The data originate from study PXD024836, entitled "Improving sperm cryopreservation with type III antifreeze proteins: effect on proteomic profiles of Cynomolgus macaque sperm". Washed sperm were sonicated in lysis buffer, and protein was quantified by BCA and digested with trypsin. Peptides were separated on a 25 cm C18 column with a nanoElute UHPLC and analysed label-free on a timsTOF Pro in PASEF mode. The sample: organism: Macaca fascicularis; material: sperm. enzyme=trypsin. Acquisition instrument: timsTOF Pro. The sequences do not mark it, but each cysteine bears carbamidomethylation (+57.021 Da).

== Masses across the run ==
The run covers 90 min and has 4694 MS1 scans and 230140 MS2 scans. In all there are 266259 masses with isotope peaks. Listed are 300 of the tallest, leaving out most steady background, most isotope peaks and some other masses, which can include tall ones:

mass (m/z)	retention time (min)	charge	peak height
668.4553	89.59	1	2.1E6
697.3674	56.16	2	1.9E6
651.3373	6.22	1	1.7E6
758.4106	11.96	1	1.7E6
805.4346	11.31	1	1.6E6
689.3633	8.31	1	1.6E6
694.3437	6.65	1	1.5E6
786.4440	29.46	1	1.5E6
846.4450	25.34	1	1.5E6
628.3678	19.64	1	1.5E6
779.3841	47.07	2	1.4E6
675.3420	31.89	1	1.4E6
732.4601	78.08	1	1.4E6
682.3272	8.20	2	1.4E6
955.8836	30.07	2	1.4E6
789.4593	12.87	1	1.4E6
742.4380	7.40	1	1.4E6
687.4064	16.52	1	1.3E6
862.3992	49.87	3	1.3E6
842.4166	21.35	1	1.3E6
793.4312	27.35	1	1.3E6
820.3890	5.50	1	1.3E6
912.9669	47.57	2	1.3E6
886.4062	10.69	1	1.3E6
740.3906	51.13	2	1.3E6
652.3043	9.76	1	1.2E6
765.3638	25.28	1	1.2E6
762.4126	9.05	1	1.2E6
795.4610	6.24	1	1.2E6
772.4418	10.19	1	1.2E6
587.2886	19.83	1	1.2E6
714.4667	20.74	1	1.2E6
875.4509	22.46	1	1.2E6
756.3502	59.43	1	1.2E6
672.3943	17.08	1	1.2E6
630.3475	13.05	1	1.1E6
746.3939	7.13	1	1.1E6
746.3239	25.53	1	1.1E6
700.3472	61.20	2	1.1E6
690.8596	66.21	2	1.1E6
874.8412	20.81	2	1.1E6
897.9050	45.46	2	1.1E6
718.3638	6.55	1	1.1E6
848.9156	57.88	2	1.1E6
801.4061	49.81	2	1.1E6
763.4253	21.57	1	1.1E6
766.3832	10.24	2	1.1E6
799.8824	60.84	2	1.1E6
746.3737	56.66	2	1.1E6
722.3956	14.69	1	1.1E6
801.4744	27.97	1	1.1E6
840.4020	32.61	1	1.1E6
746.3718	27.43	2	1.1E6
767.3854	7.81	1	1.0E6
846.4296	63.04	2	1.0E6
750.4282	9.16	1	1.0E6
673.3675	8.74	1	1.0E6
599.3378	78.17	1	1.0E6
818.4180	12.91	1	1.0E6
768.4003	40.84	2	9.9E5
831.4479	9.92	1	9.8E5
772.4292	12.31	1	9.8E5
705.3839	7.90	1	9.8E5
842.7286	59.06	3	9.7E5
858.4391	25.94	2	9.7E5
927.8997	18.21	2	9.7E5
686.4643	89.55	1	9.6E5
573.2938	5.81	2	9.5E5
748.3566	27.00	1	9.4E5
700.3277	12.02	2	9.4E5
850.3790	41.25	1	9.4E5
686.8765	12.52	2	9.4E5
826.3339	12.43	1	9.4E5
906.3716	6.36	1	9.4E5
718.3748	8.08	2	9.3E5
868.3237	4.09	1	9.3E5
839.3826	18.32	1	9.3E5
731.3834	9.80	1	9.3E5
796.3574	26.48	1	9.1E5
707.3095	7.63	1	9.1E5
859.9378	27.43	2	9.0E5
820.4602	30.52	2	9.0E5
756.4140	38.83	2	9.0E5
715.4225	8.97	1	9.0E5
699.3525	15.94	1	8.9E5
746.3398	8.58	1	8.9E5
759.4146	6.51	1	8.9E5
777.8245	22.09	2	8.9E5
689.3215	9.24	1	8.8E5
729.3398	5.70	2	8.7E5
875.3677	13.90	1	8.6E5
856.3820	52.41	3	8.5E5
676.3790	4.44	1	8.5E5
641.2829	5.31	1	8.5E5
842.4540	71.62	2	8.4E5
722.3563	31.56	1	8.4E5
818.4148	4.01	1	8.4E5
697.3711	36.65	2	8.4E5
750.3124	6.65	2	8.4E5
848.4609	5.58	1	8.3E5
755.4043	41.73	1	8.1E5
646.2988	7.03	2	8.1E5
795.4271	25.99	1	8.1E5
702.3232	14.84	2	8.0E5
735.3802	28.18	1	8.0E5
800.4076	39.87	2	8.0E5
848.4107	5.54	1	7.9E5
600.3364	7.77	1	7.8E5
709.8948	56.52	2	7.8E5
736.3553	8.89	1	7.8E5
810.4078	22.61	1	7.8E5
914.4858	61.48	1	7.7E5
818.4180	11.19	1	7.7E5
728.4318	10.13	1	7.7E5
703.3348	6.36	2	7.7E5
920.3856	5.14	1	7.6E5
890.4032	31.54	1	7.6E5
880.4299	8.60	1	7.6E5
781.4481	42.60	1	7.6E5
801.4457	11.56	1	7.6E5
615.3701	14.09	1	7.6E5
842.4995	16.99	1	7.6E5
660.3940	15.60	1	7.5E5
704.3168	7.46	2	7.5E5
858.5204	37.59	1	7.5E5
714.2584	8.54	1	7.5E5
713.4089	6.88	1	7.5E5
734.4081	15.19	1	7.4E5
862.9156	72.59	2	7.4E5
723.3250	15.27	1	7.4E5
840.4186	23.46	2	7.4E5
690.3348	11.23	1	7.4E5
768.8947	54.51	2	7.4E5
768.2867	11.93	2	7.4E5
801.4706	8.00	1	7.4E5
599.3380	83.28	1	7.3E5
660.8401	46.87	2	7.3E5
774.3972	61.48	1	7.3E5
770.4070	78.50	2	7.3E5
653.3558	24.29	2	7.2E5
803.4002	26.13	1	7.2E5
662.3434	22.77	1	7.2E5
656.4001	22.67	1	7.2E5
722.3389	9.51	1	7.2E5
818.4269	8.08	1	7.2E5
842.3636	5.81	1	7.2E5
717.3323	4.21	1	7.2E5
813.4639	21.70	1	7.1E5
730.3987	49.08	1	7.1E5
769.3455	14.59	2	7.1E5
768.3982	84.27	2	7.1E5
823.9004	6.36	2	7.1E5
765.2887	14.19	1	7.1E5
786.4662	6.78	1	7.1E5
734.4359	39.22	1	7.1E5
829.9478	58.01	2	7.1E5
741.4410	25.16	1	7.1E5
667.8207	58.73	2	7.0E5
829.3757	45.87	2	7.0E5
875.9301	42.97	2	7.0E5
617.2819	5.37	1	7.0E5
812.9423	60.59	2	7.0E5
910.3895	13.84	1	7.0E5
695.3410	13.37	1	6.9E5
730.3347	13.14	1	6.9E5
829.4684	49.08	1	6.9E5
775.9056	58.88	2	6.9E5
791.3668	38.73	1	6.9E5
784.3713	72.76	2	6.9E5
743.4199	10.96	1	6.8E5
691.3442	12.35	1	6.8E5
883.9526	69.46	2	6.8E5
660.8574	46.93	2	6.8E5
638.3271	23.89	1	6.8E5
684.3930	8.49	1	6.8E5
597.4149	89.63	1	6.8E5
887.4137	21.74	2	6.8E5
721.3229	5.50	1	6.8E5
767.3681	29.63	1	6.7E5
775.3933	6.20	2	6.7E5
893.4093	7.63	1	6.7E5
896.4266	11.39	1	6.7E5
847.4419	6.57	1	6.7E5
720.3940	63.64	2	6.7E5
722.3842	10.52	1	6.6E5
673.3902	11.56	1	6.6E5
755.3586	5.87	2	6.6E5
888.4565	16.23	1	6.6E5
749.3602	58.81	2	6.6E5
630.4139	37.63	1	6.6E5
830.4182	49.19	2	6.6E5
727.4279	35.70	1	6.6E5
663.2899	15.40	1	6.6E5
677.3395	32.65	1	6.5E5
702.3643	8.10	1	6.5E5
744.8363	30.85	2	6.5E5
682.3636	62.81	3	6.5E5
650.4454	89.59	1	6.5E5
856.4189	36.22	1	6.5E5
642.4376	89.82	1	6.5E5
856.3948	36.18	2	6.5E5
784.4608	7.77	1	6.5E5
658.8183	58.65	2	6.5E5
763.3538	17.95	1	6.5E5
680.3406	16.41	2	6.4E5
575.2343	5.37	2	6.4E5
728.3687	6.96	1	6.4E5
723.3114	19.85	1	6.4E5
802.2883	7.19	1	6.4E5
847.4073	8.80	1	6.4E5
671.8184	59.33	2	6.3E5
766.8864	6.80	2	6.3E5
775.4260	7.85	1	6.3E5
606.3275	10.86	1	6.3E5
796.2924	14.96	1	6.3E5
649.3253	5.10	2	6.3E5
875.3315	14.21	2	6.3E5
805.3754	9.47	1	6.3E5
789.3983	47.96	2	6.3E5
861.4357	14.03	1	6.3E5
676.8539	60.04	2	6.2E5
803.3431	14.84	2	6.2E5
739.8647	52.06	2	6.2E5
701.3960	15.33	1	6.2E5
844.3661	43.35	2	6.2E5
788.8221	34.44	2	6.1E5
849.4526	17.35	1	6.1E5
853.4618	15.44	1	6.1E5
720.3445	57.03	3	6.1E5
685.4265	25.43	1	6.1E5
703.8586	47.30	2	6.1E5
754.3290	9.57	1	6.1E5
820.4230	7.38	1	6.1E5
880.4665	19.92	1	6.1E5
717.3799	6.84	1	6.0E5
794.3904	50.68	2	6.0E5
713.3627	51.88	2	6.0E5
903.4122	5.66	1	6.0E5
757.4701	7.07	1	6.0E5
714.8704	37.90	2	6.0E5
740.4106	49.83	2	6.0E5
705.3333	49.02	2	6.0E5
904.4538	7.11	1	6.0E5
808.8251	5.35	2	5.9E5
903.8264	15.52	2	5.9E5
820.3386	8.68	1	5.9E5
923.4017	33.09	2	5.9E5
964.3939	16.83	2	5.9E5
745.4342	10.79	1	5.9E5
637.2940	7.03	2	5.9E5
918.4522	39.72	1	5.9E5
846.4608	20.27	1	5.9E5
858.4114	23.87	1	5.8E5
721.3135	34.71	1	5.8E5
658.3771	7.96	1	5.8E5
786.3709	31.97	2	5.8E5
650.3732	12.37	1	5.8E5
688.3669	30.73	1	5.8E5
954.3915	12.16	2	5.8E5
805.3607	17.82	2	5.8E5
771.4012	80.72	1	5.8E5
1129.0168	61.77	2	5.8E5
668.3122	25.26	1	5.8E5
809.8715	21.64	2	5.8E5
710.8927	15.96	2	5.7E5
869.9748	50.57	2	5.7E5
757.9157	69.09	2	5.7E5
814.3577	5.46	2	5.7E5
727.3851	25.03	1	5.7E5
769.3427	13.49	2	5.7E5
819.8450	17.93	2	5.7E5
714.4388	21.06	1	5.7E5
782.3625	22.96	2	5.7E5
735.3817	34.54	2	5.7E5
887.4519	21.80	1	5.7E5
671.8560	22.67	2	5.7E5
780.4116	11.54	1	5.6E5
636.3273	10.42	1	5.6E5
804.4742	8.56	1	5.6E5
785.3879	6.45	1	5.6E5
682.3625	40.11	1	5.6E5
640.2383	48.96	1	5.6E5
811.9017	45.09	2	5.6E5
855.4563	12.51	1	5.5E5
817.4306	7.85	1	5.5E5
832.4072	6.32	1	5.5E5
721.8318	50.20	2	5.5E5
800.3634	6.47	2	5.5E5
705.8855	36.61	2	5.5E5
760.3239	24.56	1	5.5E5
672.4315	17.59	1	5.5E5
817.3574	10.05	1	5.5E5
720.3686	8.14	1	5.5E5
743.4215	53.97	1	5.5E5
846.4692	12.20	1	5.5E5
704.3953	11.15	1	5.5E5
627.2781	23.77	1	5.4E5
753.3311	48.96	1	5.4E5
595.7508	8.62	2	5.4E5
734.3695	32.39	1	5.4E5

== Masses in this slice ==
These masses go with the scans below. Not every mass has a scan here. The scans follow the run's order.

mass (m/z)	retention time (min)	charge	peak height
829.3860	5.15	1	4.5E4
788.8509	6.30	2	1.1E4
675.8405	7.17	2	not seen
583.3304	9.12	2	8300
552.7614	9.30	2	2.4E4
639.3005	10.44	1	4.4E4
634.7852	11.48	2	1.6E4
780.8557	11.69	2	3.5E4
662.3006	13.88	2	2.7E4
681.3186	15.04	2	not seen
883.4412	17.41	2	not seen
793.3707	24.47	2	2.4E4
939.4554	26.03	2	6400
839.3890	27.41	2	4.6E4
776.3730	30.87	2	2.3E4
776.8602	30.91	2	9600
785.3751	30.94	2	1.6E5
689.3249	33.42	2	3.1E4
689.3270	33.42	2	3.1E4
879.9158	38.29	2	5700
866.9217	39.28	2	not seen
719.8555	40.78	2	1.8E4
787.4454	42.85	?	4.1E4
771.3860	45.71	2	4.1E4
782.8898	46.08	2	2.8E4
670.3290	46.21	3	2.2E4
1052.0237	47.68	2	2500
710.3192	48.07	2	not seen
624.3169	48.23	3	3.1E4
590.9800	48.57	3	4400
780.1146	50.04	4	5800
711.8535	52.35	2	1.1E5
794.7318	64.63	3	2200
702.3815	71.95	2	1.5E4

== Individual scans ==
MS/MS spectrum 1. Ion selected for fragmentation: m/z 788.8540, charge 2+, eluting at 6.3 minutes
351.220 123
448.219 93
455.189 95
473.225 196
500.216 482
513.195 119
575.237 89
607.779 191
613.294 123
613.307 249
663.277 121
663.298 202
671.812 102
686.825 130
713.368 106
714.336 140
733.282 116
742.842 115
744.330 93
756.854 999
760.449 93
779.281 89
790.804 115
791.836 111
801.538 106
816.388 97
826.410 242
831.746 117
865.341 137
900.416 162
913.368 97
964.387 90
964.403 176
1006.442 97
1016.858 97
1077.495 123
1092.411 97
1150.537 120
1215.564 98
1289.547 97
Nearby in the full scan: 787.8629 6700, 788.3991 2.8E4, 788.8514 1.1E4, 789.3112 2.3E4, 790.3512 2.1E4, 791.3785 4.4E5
Peaks accounted for: b4 (500.216); y10++ (607.779); b5 (613.307); y11-NH3++ (663.298); y11++ (671.812); y6-H2O (733.282); y12-H2O++ (744.330); p-CH4SO++ (756.854); b7 (826.410); y7 (865.341); y8-CH4SO (900.416); y8 (964.403); y9 (1077.495)
Putative IDs:
- AYQHIVNEM(ox)GENR (prob. 99%)

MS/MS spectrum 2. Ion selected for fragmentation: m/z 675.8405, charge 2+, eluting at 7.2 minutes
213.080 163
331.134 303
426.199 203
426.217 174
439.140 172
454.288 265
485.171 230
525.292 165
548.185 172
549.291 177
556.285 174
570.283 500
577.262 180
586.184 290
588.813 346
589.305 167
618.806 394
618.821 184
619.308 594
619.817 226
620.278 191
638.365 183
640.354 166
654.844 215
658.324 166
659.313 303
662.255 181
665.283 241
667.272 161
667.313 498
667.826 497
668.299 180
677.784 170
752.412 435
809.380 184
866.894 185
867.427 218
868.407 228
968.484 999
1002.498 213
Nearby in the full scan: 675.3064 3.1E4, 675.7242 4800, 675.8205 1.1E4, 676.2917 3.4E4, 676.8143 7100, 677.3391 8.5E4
Peaks accounted for: y3 (426.217); y4 (525.292); y10++ (618.821); y5 (638.365); y6 (752.412); b7-NH3 (809.380); y7 (867.427); y8 (968.484)
Putative IDs:
- NPK(carb)TDNLVNHR (prob. 90%)

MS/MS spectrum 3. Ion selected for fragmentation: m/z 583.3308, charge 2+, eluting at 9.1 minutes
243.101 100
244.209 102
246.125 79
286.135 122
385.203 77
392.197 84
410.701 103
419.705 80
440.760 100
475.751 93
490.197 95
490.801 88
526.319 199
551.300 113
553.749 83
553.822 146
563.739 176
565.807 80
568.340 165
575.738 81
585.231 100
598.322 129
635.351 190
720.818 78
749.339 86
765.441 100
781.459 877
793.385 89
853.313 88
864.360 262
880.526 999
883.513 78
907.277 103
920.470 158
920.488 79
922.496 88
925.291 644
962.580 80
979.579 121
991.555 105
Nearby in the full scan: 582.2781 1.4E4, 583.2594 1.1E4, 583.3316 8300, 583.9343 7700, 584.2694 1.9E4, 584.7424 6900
Peaks accounted for: b3 (286.135); b4 (385.203); y8++ (440.760); y5 (568.340); b6 (598.322); y7 (781.459); y8 (880.526); b9 (920.488); y9-NH3 (962.580); y9 (979.579)
Putative IDs:
- DAVVGRPPQVK (prob. 90%)

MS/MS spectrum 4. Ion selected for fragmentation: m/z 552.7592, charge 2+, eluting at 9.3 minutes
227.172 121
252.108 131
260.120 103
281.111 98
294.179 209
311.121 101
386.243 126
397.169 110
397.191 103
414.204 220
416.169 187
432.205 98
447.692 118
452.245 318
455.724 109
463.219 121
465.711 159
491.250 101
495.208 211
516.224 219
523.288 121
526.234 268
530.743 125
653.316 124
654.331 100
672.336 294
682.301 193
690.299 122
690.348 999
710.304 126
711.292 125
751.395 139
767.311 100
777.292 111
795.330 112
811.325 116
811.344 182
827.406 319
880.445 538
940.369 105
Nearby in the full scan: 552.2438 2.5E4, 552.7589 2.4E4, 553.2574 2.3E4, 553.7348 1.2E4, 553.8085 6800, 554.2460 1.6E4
Peaks accounted for: internal TGT (260.120); y2 (294.179); b7-H2O++ (397.169); y7++ (414.204); y4 (452.245); y6-H2O (672.336); a6 (682.301); y6 (690.348); b6 (710.304); b7 (811.344); y7 (827.406)
Putative IDs:
- YNHHTGTFK (prob. 98%)

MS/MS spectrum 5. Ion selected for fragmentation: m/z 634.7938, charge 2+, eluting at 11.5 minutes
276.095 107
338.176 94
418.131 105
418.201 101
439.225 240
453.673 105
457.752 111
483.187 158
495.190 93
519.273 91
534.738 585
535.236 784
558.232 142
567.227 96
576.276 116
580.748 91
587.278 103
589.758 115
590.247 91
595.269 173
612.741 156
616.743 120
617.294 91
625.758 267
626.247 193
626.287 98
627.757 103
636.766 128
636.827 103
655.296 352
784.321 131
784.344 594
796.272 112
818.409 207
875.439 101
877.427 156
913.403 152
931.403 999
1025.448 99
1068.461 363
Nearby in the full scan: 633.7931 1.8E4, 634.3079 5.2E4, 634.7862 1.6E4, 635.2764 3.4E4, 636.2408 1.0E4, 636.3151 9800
Peaks accounted for: b3 (338.176); y3 (439.225); y8++ (534.738); y5 (655.296); y6 (784.344); b8-H2O (913.403); b8 (931.403); y8 (1068.461)
Putative IDs:
- TVHFETDTYR (prob. 99%)

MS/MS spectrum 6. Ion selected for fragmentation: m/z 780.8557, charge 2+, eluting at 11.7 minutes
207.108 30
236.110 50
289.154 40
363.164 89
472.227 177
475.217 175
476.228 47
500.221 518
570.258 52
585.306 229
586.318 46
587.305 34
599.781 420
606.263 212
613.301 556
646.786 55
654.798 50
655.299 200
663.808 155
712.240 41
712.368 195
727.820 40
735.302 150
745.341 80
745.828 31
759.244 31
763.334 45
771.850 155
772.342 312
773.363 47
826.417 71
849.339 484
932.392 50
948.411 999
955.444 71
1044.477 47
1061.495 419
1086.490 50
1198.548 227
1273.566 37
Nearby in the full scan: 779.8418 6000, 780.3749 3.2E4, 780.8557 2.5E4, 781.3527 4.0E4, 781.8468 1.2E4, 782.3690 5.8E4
Relative to scan 1, this peptide measures about 16.00 Da lighter. Shared peaks include that scan's b4, b5 and b7. Moved by the same mass, divided by the ion's charge: that scan's y7 to 849.339, y8 to 948.411, y9 to 1061.495, y10++ to 599.781, y11++ to 663.808.
Peaks accounted for: a2 (207.108); y2 (289.154); b3 (363.164); a4 (472.227); y4 (475.217); b4 (500.221); a5 (585.306); y10++ (599.781); y5 (606.263); b5 (613.301); y11-H2O++ (654.798); y11-NH3++ (655.299); y11++ (663.808); b6 (712.368); y6 (735.302); y12++ (745.341); p-H2O++ (771.850); p-NH3++ (772.342); b7 (826.417); y7 (849.339); y8 (948.411); b8 (955.444); y9-NH3 (1044.477); y9 (1061.495); b9 (1086.490); y10 (1198.548)
Putative IDs:
- AYQHIVNEMGENR (prob. 99%)

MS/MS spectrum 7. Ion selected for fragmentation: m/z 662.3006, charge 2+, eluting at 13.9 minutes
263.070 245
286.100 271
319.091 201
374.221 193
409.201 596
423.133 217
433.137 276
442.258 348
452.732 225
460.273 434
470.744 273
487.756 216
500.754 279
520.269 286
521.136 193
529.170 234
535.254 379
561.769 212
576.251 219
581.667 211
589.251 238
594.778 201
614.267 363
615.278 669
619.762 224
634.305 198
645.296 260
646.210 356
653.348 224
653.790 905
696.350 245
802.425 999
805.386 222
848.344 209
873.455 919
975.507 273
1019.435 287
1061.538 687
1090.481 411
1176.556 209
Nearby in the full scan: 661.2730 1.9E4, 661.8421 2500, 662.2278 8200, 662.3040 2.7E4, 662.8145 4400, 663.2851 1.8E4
Peaks accounted for: b2 (263.070); b3-CH4SO (286.100); b4-H2O (433.137); y4-H2O (442.258); y4 (460.273); y9++ (487.756); p-NH3++ (653.790); y7 (802.425); y8 (873.455); y10 (1061.538); y11 (1176.556)
Putative IDs:
- M(ox)DSTANEVEAIK (prob. 99%)

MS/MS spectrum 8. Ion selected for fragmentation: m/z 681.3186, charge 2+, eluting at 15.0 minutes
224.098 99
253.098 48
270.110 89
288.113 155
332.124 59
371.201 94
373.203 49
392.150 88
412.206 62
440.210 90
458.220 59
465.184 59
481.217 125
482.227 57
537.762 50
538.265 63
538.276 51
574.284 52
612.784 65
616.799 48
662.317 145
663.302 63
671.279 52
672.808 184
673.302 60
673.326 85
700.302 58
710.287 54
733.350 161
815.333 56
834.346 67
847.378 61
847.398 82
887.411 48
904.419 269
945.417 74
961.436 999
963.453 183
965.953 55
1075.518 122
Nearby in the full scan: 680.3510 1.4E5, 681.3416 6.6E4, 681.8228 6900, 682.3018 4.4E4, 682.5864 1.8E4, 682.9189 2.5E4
Peaks accounted for: b3-H2O (270.110); b3 (288.113); y3 (371.201); b5-H2O (440.210); b5 (458.220); y9++ (481.217); y4-NH3 (482.227); y10++ (537.762); y10++ M+1 (538.265); y12++ (616.799); y5 (662.317); p-NH3++ (672.808); y6 (733.350); y7 (847.398); y8 (904.419); y9 (961.436)
Putative IDs:
- ESAIGGNAYQHSK (prob. 99%)

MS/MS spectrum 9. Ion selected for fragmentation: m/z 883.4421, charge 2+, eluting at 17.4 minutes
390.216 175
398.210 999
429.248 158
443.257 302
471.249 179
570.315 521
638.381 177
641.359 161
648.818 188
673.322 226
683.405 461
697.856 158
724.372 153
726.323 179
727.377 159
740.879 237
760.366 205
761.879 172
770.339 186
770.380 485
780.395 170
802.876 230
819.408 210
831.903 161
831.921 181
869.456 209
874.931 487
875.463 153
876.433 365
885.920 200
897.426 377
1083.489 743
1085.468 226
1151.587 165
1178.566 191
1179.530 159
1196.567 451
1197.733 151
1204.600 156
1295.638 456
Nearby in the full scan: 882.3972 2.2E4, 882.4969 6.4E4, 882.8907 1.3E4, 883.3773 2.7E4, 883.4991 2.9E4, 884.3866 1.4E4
Peaks accounted for: y3 (398.210); a5 (443.257); b5 (471.249); b6 (570.315); b7 (683.405); y13++ (697.856); y7 (760.366); b9 (869.456); p-NH3++ (874.931); y8 (897.426); y10 (1083.489); y11-H2O (1178.566); y11-NH3 (1179.530); y11 (1196.567); b13-NH3 (1204.600); y12 (1295.638)
Putative IDs:
- NISGVVLADHSGAFHNK (prob. 90%)

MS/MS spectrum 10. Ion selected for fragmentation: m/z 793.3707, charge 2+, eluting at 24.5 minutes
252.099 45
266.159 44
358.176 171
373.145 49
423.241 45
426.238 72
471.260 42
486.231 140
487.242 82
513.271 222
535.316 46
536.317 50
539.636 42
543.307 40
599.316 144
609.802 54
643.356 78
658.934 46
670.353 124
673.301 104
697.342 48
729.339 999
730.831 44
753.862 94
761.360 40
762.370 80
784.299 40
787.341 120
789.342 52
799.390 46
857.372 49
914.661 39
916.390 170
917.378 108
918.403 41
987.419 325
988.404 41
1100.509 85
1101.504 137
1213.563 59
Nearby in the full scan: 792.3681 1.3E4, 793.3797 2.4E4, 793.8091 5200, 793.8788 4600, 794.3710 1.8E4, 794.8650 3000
Peaks accounted for: internal PM(ox)L (358.176); b4 (373.145); y4 (426.238); internal PM(ox)LL (471.260); b5 (486.231); y5 (513.271); b6-CH4SO (535.316); b6 (599.316); b7 (670.353); y6 (673.301); y13-CH4SO++ (697.342); y13++ (729.339); y7 (787.341); b8 (799.390); y8 (916.390); y9 (987.419); y10 (1100.509)
Putative IDs:
- GAPM(ox)LLAENCSPGPR (prob. 99%)

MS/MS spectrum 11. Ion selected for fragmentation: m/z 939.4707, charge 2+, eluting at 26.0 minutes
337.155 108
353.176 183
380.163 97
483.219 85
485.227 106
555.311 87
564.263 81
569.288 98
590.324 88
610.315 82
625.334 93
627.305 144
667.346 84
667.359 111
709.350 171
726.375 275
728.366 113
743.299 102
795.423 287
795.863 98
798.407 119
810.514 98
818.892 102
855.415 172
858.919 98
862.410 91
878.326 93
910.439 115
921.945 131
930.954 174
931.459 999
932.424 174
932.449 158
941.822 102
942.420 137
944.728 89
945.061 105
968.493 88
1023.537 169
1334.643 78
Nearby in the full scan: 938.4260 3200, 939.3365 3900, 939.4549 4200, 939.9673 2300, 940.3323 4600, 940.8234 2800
Peaks accounted for: b3-NH3 (353.176); internal QNH (380.163); b5 (627.305); y5 (667.359); b6-NH3 (709.350); b6 (726.375); y6 (795.423); y13++ (818.892); b7 (855.415); y7 (910.439); p-NH3++ (930.954); b8 (968.493); y8 (1023.537)
Putative IDs:
- QLQEQVELDQNHLQR (prob. 99%)

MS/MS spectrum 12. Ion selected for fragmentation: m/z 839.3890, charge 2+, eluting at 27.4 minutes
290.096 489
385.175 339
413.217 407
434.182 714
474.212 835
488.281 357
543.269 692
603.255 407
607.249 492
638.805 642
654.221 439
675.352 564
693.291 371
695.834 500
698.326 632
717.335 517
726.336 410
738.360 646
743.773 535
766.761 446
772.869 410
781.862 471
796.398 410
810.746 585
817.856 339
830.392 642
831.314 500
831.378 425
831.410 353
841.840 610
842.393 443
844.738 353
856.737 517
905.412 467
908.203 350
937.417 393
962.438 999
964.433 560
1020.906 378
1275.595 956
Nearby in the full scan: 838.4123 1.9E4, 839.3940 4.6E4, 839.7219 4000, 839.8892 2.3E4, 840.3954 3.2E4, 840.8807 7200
Peaks accounted for: b3 (290.096); b4-H2O (385.175); y4 (434.182); b5 (474.212); b6 (603.255); y6 (675.352); b7-H2O (698.326); y14++ (738.360); y15-H2O++ (772.869); y15++ (781.862); p-H2O++ (830.392); y8 (905.412); y9 (962.438); y12 (1275.595)
Putative IDs:
- DSSLAELGDDKLGDDK (prob. 99%)

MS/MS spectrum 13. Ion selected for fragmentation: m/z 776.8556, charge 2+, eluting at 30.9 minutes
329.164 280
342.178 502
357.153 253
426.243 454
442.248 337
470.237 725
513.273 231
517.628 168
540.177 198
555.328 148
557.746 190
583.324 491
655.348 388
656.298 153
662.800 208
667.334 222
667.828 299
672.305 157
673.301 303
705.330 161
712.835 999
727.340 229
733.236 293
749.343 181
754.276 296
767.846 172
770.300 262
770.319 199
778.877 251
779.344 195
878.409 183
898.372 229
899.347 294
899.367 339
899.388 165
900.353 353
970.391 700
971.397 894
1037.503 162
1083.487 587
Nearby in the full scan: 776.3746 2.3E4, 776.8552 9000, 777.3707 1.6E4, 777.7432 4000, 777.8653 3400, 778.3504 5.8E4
Compared with scan 10, the neutral mass is about 33.03 Da lighter. Shared peaks include that scan's y4, y5 and y6. Shifted by that mass, divided by the ion's charge: that scan's y13++ to 712.835.
Peaks accounted for: a4 (329.164); b4 (357.153); y4 (426.243); a5 (442.248); b5 (470.237); y5 (513.273); a6 (555.328); b6 (583.324); internal PMLLAE (655.348); y6 (673.301); y13++ (712.835); p-H2O++ (767.846); y7 (770.319); y8 (899.367); y9 (970.391); y10 (1083.487)
Putative IDs:
- GAPMLLAEN(-nh3)CSPGPR (prob. 75%)
- anything else (prob. 25%)

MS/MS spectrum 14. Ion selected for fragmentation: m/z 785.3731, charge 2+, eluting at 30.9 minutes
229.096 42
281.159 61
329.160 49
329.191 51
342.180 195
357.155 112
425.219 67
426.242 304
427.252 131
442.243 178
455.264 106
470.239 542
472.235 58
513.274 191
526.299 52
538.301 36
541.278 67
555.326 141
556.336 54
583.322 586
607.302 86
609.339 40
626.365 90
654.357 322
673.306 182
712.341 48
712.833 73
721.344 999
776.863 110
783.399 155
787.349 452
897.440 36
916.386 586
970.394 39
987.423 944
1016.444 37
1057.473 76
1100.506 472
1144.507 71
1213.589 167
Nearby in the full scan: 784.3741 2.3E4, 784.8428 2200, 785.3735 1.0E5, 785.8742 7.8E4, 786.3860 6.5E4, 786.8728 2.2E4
Against scan 10, the neutral mass is about 16.00 Da lighter. Recurring here: that scan's y4, y5, y6, y7, y8, y9 and y10. Shifted by that mass: that scan's b4 to 357.155, b5 to 470.239, b6 to 583.322, b7 to 654.357, b8 to 783.399.
Peaks accounted for: a4 (329.160); y3 (329.191); internal PML (342.180); b4 (357.155); y4 (426.242); internal LLAE (427.252); a5 (442.243); internal PMLL (455.264); b5 (470.239); y5 (513.274); internal PMLLA (526.299); a6 (555.326); b6 (583.322); y11++ (607.302); a7 (626.365); b7 (654.357); y6 (673.306); y13-H2O++ (712.341); y13-NH3++ (712.833); y13++ (721.344); p-NH3++ (776.863); b8 (783.399); y7 (787.349); b9 (897.440); y8 (916.386); y9-NH3 (970.394); y9 (987.423); b10 (1057.473); y10 (1100.506); b11 (1144.507); y11 (1213.589)
Putative IDs:
- GAPMLLAENCSPGPR (prob. 99%)

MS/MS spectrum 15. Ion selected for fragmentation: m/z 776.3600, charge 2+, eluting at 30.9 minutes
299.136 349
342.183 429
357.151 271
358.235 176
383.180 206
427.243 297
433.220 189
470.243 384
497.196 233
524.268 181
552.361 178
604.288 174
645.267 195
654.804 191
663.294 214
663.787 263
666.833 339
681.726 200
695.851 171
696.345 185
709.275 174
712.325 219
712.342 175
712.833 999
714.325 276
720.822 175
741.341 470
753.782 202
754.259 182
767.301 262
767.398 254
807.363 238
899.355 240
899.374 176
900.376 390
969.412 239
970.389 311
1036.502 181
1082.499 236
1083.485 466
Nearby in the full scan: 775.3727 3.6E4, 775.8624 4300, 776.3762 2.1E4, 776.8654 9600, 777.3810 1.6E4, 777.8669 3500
Peaks accounted for: no assignments
Putative IDs: not identified

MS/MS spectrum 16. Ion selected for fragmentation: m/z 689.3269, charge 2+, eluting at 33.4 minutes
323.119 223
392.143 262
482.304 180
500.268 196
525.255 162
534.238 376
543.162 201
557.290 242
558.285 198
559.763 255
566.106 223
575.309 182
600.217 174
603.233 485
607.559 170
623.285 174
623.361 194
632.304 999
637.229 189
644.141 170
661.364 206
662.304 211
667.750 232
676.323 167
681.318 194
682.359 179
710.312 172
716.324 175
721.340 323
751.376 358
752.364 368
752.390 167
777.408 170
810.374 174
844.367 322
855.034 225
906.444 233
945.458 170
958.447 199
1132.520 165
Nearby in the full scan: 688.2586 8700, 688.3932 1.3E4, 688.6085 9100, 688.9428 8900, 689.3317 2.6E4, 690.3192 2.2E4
Peaks accounted for: internal LKEE (500.268); y4 (534.238); b5 (603.233); y10++ (632.304); b6 (716.324); y7 (906.444); y9-H2O (1132.520)
Putative IDs:
- NLEDMLKEEEK (prob. 95%)

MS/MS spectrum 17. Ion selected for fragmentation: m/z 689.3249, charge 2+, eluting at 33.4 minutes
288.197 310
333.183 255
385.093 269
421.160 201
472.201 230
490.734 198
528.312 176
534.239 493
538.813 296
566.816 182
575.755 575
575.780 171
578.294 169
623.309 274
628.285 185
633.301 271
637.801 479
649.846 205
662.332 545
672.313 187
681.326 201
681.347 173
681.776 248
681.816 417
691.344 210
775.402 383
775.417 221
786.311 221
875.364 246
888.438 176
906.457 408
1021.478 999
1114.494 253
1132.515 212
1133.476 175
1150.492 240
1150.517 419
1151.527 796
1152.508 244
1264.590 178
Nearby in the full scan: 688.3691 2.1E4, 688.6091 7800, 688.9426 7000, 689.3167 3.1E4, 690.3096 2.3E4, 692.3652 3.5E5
Peaks accounted for: b4 (472.201); y4 (534.239); y10-H2O++ (623.309); y5 (662.332); y6 (775.417); y7-H2O (888.438); y7 (906.457); y8 (1021.478); y9-H2O (1132.515); y9 (1150.517)
Putative IDs:
- NLEDMLKEEEK (prob. 99%)

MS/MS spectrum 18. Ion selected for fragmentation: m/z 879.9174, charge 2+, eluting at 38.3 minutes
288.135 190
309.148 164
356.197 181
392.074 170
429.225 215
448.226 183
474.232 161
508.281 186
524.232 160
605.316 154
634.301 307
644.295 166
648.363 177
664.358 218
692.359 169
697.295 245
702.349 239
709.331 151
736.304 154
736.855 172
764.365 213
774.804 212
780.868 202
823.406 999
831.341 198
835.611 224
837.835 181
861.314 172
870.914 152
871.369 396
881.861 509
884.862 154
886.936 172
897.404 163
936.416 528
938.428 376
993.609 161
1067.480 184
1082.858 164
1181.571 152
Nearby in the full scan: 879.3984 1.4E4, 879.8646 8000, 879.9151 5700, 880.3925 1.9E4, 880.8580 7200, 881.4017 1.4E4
Peaks accounted for: b5-H2O (474.232); y11++ (634.301); a7 (664.358); b7 (692.359); y6-NH3 (709.331); y7 (823.406); p-H2O++ (870.914); b9 (936.416); y8 (938.428); y9 (1067.480)
Putative IDs:
- LSSGFSLEDPQTHANR (prob. 70%)
- anything else (prob. 30%)

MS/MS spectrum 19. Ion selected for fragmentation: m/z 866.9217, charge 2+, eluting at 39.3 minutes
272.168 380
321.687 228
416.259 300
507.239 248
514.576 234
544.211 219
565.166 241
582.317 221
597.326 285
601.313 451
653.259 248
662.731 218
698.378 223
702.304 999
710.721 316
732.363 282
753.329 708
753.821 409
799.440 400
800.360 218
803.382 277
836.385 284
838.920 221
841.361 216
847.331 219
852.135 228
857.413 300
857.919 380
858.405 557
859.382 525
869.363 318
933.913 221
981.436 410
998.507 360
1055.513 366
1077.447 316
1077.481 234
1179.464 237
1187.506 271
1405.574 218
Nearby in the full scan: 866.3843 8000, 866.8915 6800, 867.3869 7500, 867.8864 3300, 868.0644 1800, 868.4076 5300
Peaks accounted for: y2 (272.168); y5 (597.326); y6 (698.378); y13-NH3++ (753.329); y7 (799.440); p-H2O++ (857.919); p-NH3++ (858.405); y9 (998.507)
Putative IDs:
- PLYM(ox)DVQATTPLDPR (prob. 60%)
- anything else (prob. 40%)

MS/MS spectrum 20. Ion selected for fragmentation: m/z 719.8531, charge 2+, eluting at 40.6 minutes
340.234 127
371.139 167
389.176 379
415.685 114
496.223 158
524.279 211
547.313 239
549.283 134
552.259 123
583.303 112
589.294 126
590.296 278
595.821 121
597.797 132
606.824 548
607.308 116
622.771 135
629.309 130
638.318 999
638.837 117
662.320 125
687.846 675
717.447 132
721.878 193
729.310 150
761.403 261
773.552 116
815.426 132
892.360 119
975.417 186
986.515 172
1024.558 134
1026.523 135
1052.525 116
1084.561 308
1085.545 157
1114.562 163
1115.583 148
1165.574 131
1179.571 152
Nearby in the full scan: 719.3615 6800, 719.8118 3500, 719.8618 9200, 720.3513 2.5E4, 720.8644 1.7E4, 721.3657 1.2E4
Peaks accounted for: no assignments
Putative IDs: no confident match

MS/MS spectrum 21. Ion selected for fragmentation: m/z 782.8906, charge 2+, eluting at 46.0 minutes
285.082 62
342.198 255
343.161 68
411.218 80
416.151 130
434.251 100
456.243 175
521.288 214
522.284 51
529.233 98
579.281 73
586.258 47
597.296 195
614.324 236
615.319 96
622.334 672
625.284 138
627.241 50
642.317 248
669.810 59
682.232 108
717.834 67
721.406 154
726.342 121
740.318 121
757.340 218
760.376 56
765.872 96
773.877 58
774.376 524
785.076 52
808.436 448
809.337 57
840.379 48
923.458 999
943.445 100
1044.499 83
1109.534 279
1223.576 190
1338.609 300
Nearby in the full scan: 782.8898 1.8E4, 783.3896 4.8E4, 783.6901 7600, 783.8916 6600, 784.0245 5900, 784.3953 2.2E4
Peaks accounted for: b3 (342.198); internal LDN (343.161); internal DNW (416.151); y4 (434.251); b4 (456.243); y5 (521.288); internal LDNW (529.233); a5 (614.324); y6 (622.334); b5-NH3 (625.284); b5 (642.317); y12++ (669.810); y13-NH3++ (717.834); y7 (721.406); y13++ (726.342); b6-NH3 (740.318); b6 (757.340); p-H2O++ (773.877); p-NH3++ (774.376); y8 (808.436); y9 (923.458); b8 (943.445); b9 (1044.499); y10 (1109.534); y11 (1223.576); y12 (1338.609)
Putative IDs:
- LLDNWDSVTSTVSK (prob. 99%)

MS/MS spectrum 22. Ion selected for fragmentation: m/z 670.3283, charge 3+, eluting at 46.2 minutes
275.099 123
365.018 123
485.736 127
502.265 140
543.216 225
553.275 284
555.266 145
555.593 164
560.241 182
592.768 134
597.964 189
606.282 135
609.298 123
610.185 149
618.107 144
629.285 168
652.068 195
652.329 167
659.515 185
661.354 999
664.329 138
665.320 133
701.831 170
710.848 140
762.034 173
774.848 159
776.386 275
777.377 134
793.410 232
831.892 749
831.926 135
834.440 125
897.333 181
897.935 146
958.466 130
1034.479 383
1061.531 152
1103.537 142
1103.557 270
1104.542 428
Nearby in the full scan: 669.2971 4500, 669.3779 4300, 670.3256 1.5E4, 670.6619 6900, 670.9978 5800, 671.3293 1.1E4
Peaks accounted for: internal PYQGN (560.241); y10++ (609.298); y11-NH3++ (629.285); y5 (661.354); p-H2O+++ (664.329); y12++ (701.831); y13-NH3++ (774.848); y6 (776.386); y14++ (831.892); y9 (1103.557)
Putative IDs:
- AFKPYQGNPT(-h2o)FDPEFIR (prob. 35%)
- anything else (prob. 65%)

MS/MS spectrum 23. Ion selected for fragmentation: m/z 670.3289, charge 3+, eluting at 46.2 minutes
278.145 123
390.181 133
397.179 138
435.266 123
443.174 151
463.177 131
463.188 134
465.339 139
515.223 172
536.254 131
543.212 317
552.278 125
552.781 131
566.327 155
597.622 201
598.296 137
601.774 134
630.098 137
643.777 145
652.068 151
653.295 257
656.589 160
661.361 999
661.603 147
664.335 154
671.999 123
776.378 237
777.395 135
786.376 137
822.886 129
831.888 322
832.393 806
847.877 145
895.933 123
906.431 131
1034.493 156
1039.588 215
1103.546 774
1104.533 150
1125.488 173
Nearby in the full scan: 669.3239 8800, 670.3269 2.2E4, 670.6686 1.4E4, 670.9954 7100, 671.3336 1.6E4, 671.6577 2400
Peaks accounted for: internal QGNP (397.179); y3 (435.266); internal YQGN (463.188); y9++ (552.278); y9++ M+1 (552.781); y15+++ (597.622); y5 (661.361); p-H2O+++ (664.335); y6 (776.378); y14-H2O++ (822.886); y14++ (831.888); y15++ (895.933); b8 (906.431); y9 (1103.546)
Putative IDs:
- AFKPYQGNPT(-h2o)FDPEFIR (prob. 35%)
- anything else (prob. 65%)

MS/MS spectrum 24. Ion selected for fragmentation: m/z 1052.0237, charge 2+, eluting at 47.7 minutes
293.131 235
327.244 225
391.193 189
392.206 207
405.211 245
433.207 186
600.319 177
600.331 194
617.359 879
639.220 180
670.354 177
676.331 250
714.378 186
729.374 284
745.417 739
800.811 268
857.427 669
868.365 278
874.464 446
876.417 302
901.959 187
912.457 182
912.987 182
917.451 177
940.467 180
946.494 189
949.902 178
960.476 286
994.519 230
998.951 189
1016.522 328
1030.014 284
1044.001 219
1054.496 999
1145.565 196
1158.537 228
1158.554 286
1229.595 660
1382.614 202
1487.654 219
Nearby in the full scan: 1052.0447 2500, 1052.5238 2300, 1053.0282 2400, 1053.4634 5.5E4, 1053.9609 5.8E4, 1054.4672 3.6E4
Peaks accounted for: b3 (391.193); y5 (600.331); b5 (617.359); y6 (729.374); b6 (745.417); y7 (857.427); b7 (874.464); y8-H2O (940.467); b9 (1016.522); b10 (1145.565); y10 (1158.554); y11 (1229.595)
Putative IDs:
- YQVLLQEAAETQENELPK (prob. 99%)

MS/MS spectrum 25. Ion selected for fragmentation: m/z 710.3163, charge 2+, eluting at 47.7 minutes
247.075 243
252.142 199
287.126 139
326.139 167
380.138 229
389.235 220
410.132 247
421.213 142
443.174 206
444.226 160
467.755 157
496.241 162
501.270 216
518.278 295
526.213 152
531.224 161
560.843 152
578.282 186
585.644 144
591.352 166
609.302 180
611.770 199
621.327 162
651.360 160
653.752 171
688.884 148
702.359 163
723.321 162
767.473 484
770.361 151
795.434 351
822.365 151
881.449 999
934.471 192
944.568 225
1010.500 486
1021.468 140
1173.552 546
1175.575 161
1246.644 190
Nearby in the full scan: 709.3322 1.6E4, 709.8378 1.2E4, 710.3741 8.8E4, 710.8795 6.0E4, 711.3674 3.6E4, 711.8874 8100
Peaks accounted for: internal YES (380.138); y3 (389.235); b3 (410.132); y4 (518.278); y7 (881.449); y8 (1010.500); y9 (1173.552)
Putative IDs:
- MDYESYLELEK (prob. 99%)

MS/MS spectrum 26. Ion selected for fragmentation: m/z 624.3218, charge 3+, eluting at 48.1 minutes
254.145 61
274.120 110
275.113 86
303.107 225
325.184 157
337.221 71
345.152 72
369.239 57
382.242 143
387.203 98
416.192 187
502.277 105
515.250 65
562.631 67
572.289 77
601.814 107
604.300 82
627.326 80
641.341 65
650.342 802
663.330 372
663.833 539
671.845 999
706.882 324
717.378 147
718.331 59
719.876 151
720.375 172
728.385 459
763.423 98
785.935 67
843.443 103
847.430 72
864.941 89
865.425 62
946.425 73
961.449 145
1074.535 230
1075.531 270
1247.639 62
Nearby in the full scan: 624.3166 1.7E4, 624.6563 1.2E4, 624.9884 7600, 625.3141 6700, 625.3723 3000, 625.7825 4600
Peaks accounted for: no assignments
Putative IDs: unknown

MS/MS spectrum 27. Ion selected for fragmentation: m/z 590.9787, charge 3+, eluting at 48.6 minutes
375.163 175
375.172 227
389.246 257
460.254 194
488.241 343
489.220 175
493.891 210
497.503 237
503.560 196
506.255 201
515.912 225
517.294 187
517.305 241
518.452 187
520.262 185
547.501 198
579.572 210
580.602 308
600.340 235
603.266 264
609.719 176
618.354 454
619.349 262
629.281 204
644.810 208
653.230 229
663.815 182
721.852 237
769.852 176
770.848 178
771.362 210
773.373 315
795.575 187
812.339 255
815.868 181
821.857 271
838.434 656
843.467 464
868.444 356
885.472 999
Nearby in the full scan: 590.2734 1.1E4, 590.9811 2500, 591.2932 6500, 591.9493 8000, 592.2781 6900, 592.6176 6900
Peaks accounted for: y5-H2O (488.241); y5 (506.255); b7 (773.373); b8-H2O (868.444); y9 (885.472)
Putative IDs:
- GLDPYNILPPKGASGTK(carb) (prob. 30%)
- anything else (prob. 70%)

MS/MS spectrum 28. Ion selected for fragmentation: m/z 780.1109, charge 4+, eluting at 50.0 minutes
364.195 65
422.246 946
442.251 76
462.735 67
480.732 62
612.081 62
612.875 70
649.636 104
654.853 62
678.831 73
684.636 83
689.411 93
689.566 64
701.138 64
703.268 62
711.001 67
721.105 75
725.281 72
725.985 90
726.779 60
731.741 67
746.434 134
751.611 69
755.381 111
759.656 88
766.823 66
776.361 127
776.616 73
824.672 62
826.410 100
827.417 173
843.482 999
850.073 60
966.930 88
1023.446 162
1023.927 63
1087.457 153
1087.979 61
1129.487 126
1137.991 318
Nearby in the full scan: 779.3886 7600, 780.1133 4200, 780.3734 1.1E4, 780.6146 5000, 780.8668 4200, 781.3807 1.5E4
Peaks accounted for: y9++ (422.246); y7 (689.411); y8 (746.434); b6 (755.381); b7 (826.410); y9 (843.482); b18++ (1087.457); b19++ (1137.991)
Putative IDs:
- LCDRPLAPS(ph)PPKLCEDDETPGALSGLTK (prob. 55%)
- anything else (prob. 45%)

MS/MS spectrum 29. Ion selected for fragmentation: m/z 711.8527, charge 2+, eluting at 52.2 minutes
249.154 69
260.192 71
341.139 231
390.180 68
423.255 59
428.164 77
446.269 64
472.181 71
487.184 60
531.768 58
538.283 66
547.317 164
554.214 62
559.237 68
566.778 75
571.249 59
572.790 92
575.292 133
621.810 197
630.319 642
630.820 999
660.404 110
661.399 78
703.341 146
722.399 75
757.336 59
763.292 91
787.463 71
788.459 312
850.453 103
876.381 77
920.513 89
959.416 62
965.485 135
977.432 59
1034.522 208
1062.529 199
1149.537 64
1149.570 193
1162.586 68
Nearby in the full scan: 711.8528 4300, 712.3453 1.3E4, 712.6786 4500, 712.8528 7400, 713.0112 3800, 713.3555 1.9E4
Peaks accounted for: y2 (260.192); internal PQD (341.139); y3 (446.269); internal PQDM (472.181); b4-NH3 (487.184); y4 (547.317); y9-H2O++ (572.790); y10-NH3++ (621.810); y10++ (630.319); y5 (660.404); p-NH3++ (703.341); b6 (763.292); y6 (788.459); b7 (876.381); b8-H2O (959.416); b8 (977.432); y8 (1034.522); y9 (1162.586)
Putative IDs:
- YPQDMQLTWLK (prob. 99%)

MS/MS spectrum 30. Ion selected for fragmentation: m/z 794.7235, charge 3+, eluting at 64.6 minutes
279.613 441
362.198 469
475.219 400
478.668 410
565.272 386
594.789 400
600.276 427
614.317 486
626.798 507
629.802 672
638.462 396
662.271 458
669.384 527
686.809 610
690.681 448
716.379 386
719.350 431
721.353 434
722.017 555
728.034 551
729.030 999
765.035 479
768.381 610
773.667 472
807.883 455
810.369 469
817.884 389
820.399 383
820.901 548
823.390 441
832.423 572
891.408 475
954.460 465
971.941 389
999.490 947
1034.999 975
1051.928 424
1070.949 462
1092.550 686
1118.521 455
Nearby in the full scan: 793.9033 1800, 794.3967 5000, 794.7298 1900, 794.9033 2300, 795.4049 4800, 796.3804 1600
Peaks accounted for: internal LQ(deam)MT (475.219); b11++ (629.802); y6 (768.381); b14++ (807.883); y13++ (820.901); y17++ (1034.999); b19++ (1118.521)
Putative IDs:
- AELAEVEHHLENLQ(deam)MTFLEK (prob. 25%)
- AELAEVEHHLEN(deam)LQMTFLEK (prob. 20%)
- anything else (prob. 55%)
Positional isomers that this scan does not fully resolve.

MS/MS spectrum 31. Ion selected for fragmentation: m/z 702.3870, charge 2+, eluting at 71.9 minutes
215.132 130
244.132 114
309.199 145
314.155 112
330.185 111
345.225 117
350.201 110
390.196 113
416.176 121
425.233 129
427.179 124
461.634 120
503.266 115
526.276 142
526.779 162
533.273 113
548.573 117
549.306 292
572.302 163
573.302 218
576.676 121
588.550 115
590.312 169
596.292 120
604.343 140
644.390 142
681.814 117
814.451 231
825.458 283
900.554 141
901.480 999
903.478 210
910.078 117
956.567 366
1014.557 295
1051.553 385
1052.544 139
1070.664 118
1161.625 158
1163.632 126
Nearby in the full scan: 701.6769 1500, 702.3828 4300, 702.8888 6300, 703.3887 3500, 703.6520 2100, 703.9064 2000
Peaks accounted for: a2 (215.132); y3 (345.225); b3 (390.196); b5-H2O (572.302); b5 (590.312); y7 (814.451); y8 (901.480); y9 (1014.557); y10 (1161.625)
Putative IDs:
- ELFLSIPCVLGR (prob. 40%)
- EIFLSIPCVLGR (prob. 40%)
- anything else (prob. 20%)
These differ only by I and L, which have the same mass.

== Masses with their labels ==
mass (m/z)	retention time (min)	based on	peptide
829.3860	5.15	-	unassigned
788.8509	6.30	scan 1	AYQHIVNEM(ox)GENR
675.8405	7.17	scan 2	NPK(carb)TDNLVNHR
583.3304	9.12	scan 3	DAVVGRPPQVK
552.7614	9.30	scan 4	YNHHTGTFK
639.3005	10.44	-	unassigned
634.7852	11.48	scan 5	TVHFETDTYR
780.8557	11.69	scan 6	AYQHIVNEMGENR
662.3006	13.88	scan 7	M(ox)DSTANEVEAIK
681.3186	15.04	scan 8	ESAIGGNAYQHSK
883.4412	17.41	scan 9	NISGVVLADHSGAFHNK
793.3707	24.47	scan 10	GAPM(ox)LLAENCSPGPR
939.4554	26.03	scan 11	QLQEQVELDQNHLQR
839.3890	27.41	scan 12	DSSLAELGDDKLGDDK
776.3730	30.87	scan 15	unassigned
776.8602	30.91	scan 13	GAPMLLAEN(-nh3)CSPGPR (uncertain)
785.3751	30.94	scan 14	GAPMLLAENCSPGPR
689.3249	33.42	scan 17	NLEDMLKEEEK
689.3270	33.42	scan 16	NLEDMLKEEEK
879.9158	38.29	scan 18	LSSGFSLEDPQTHANR (uncertain)
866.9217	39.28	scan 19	PLYM(ox)DVQATTPLDPR (uncertain)
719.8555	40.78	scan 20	unassigned
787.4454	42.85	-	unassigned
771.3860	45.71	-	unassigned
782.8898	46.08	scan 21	LLDNWDSVTSTVSK
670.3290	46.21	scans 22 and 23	AFKPYQGNPT(-h2o)FDPEFIR (only a guess)
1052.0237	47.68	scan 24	YQVLLQEAAETQENELPK
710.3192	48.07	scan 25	MDYESYLELEK
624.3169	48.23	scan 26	unassigned
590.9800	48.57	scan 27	GLDPYNILPPKGASGTK(carb) (only a guess)
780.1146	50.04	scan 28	LCDRPLAPS(ph)PPKLCEDDETPGALSGLTK (uncertain)
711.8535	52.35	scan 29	YPQDMQLTWLK
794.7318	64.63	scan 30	AELAEVEHHLENLQ(deam)MTFLEK (only a guess)
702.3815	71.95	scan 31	ELFLSIPCVLGR (only a guess)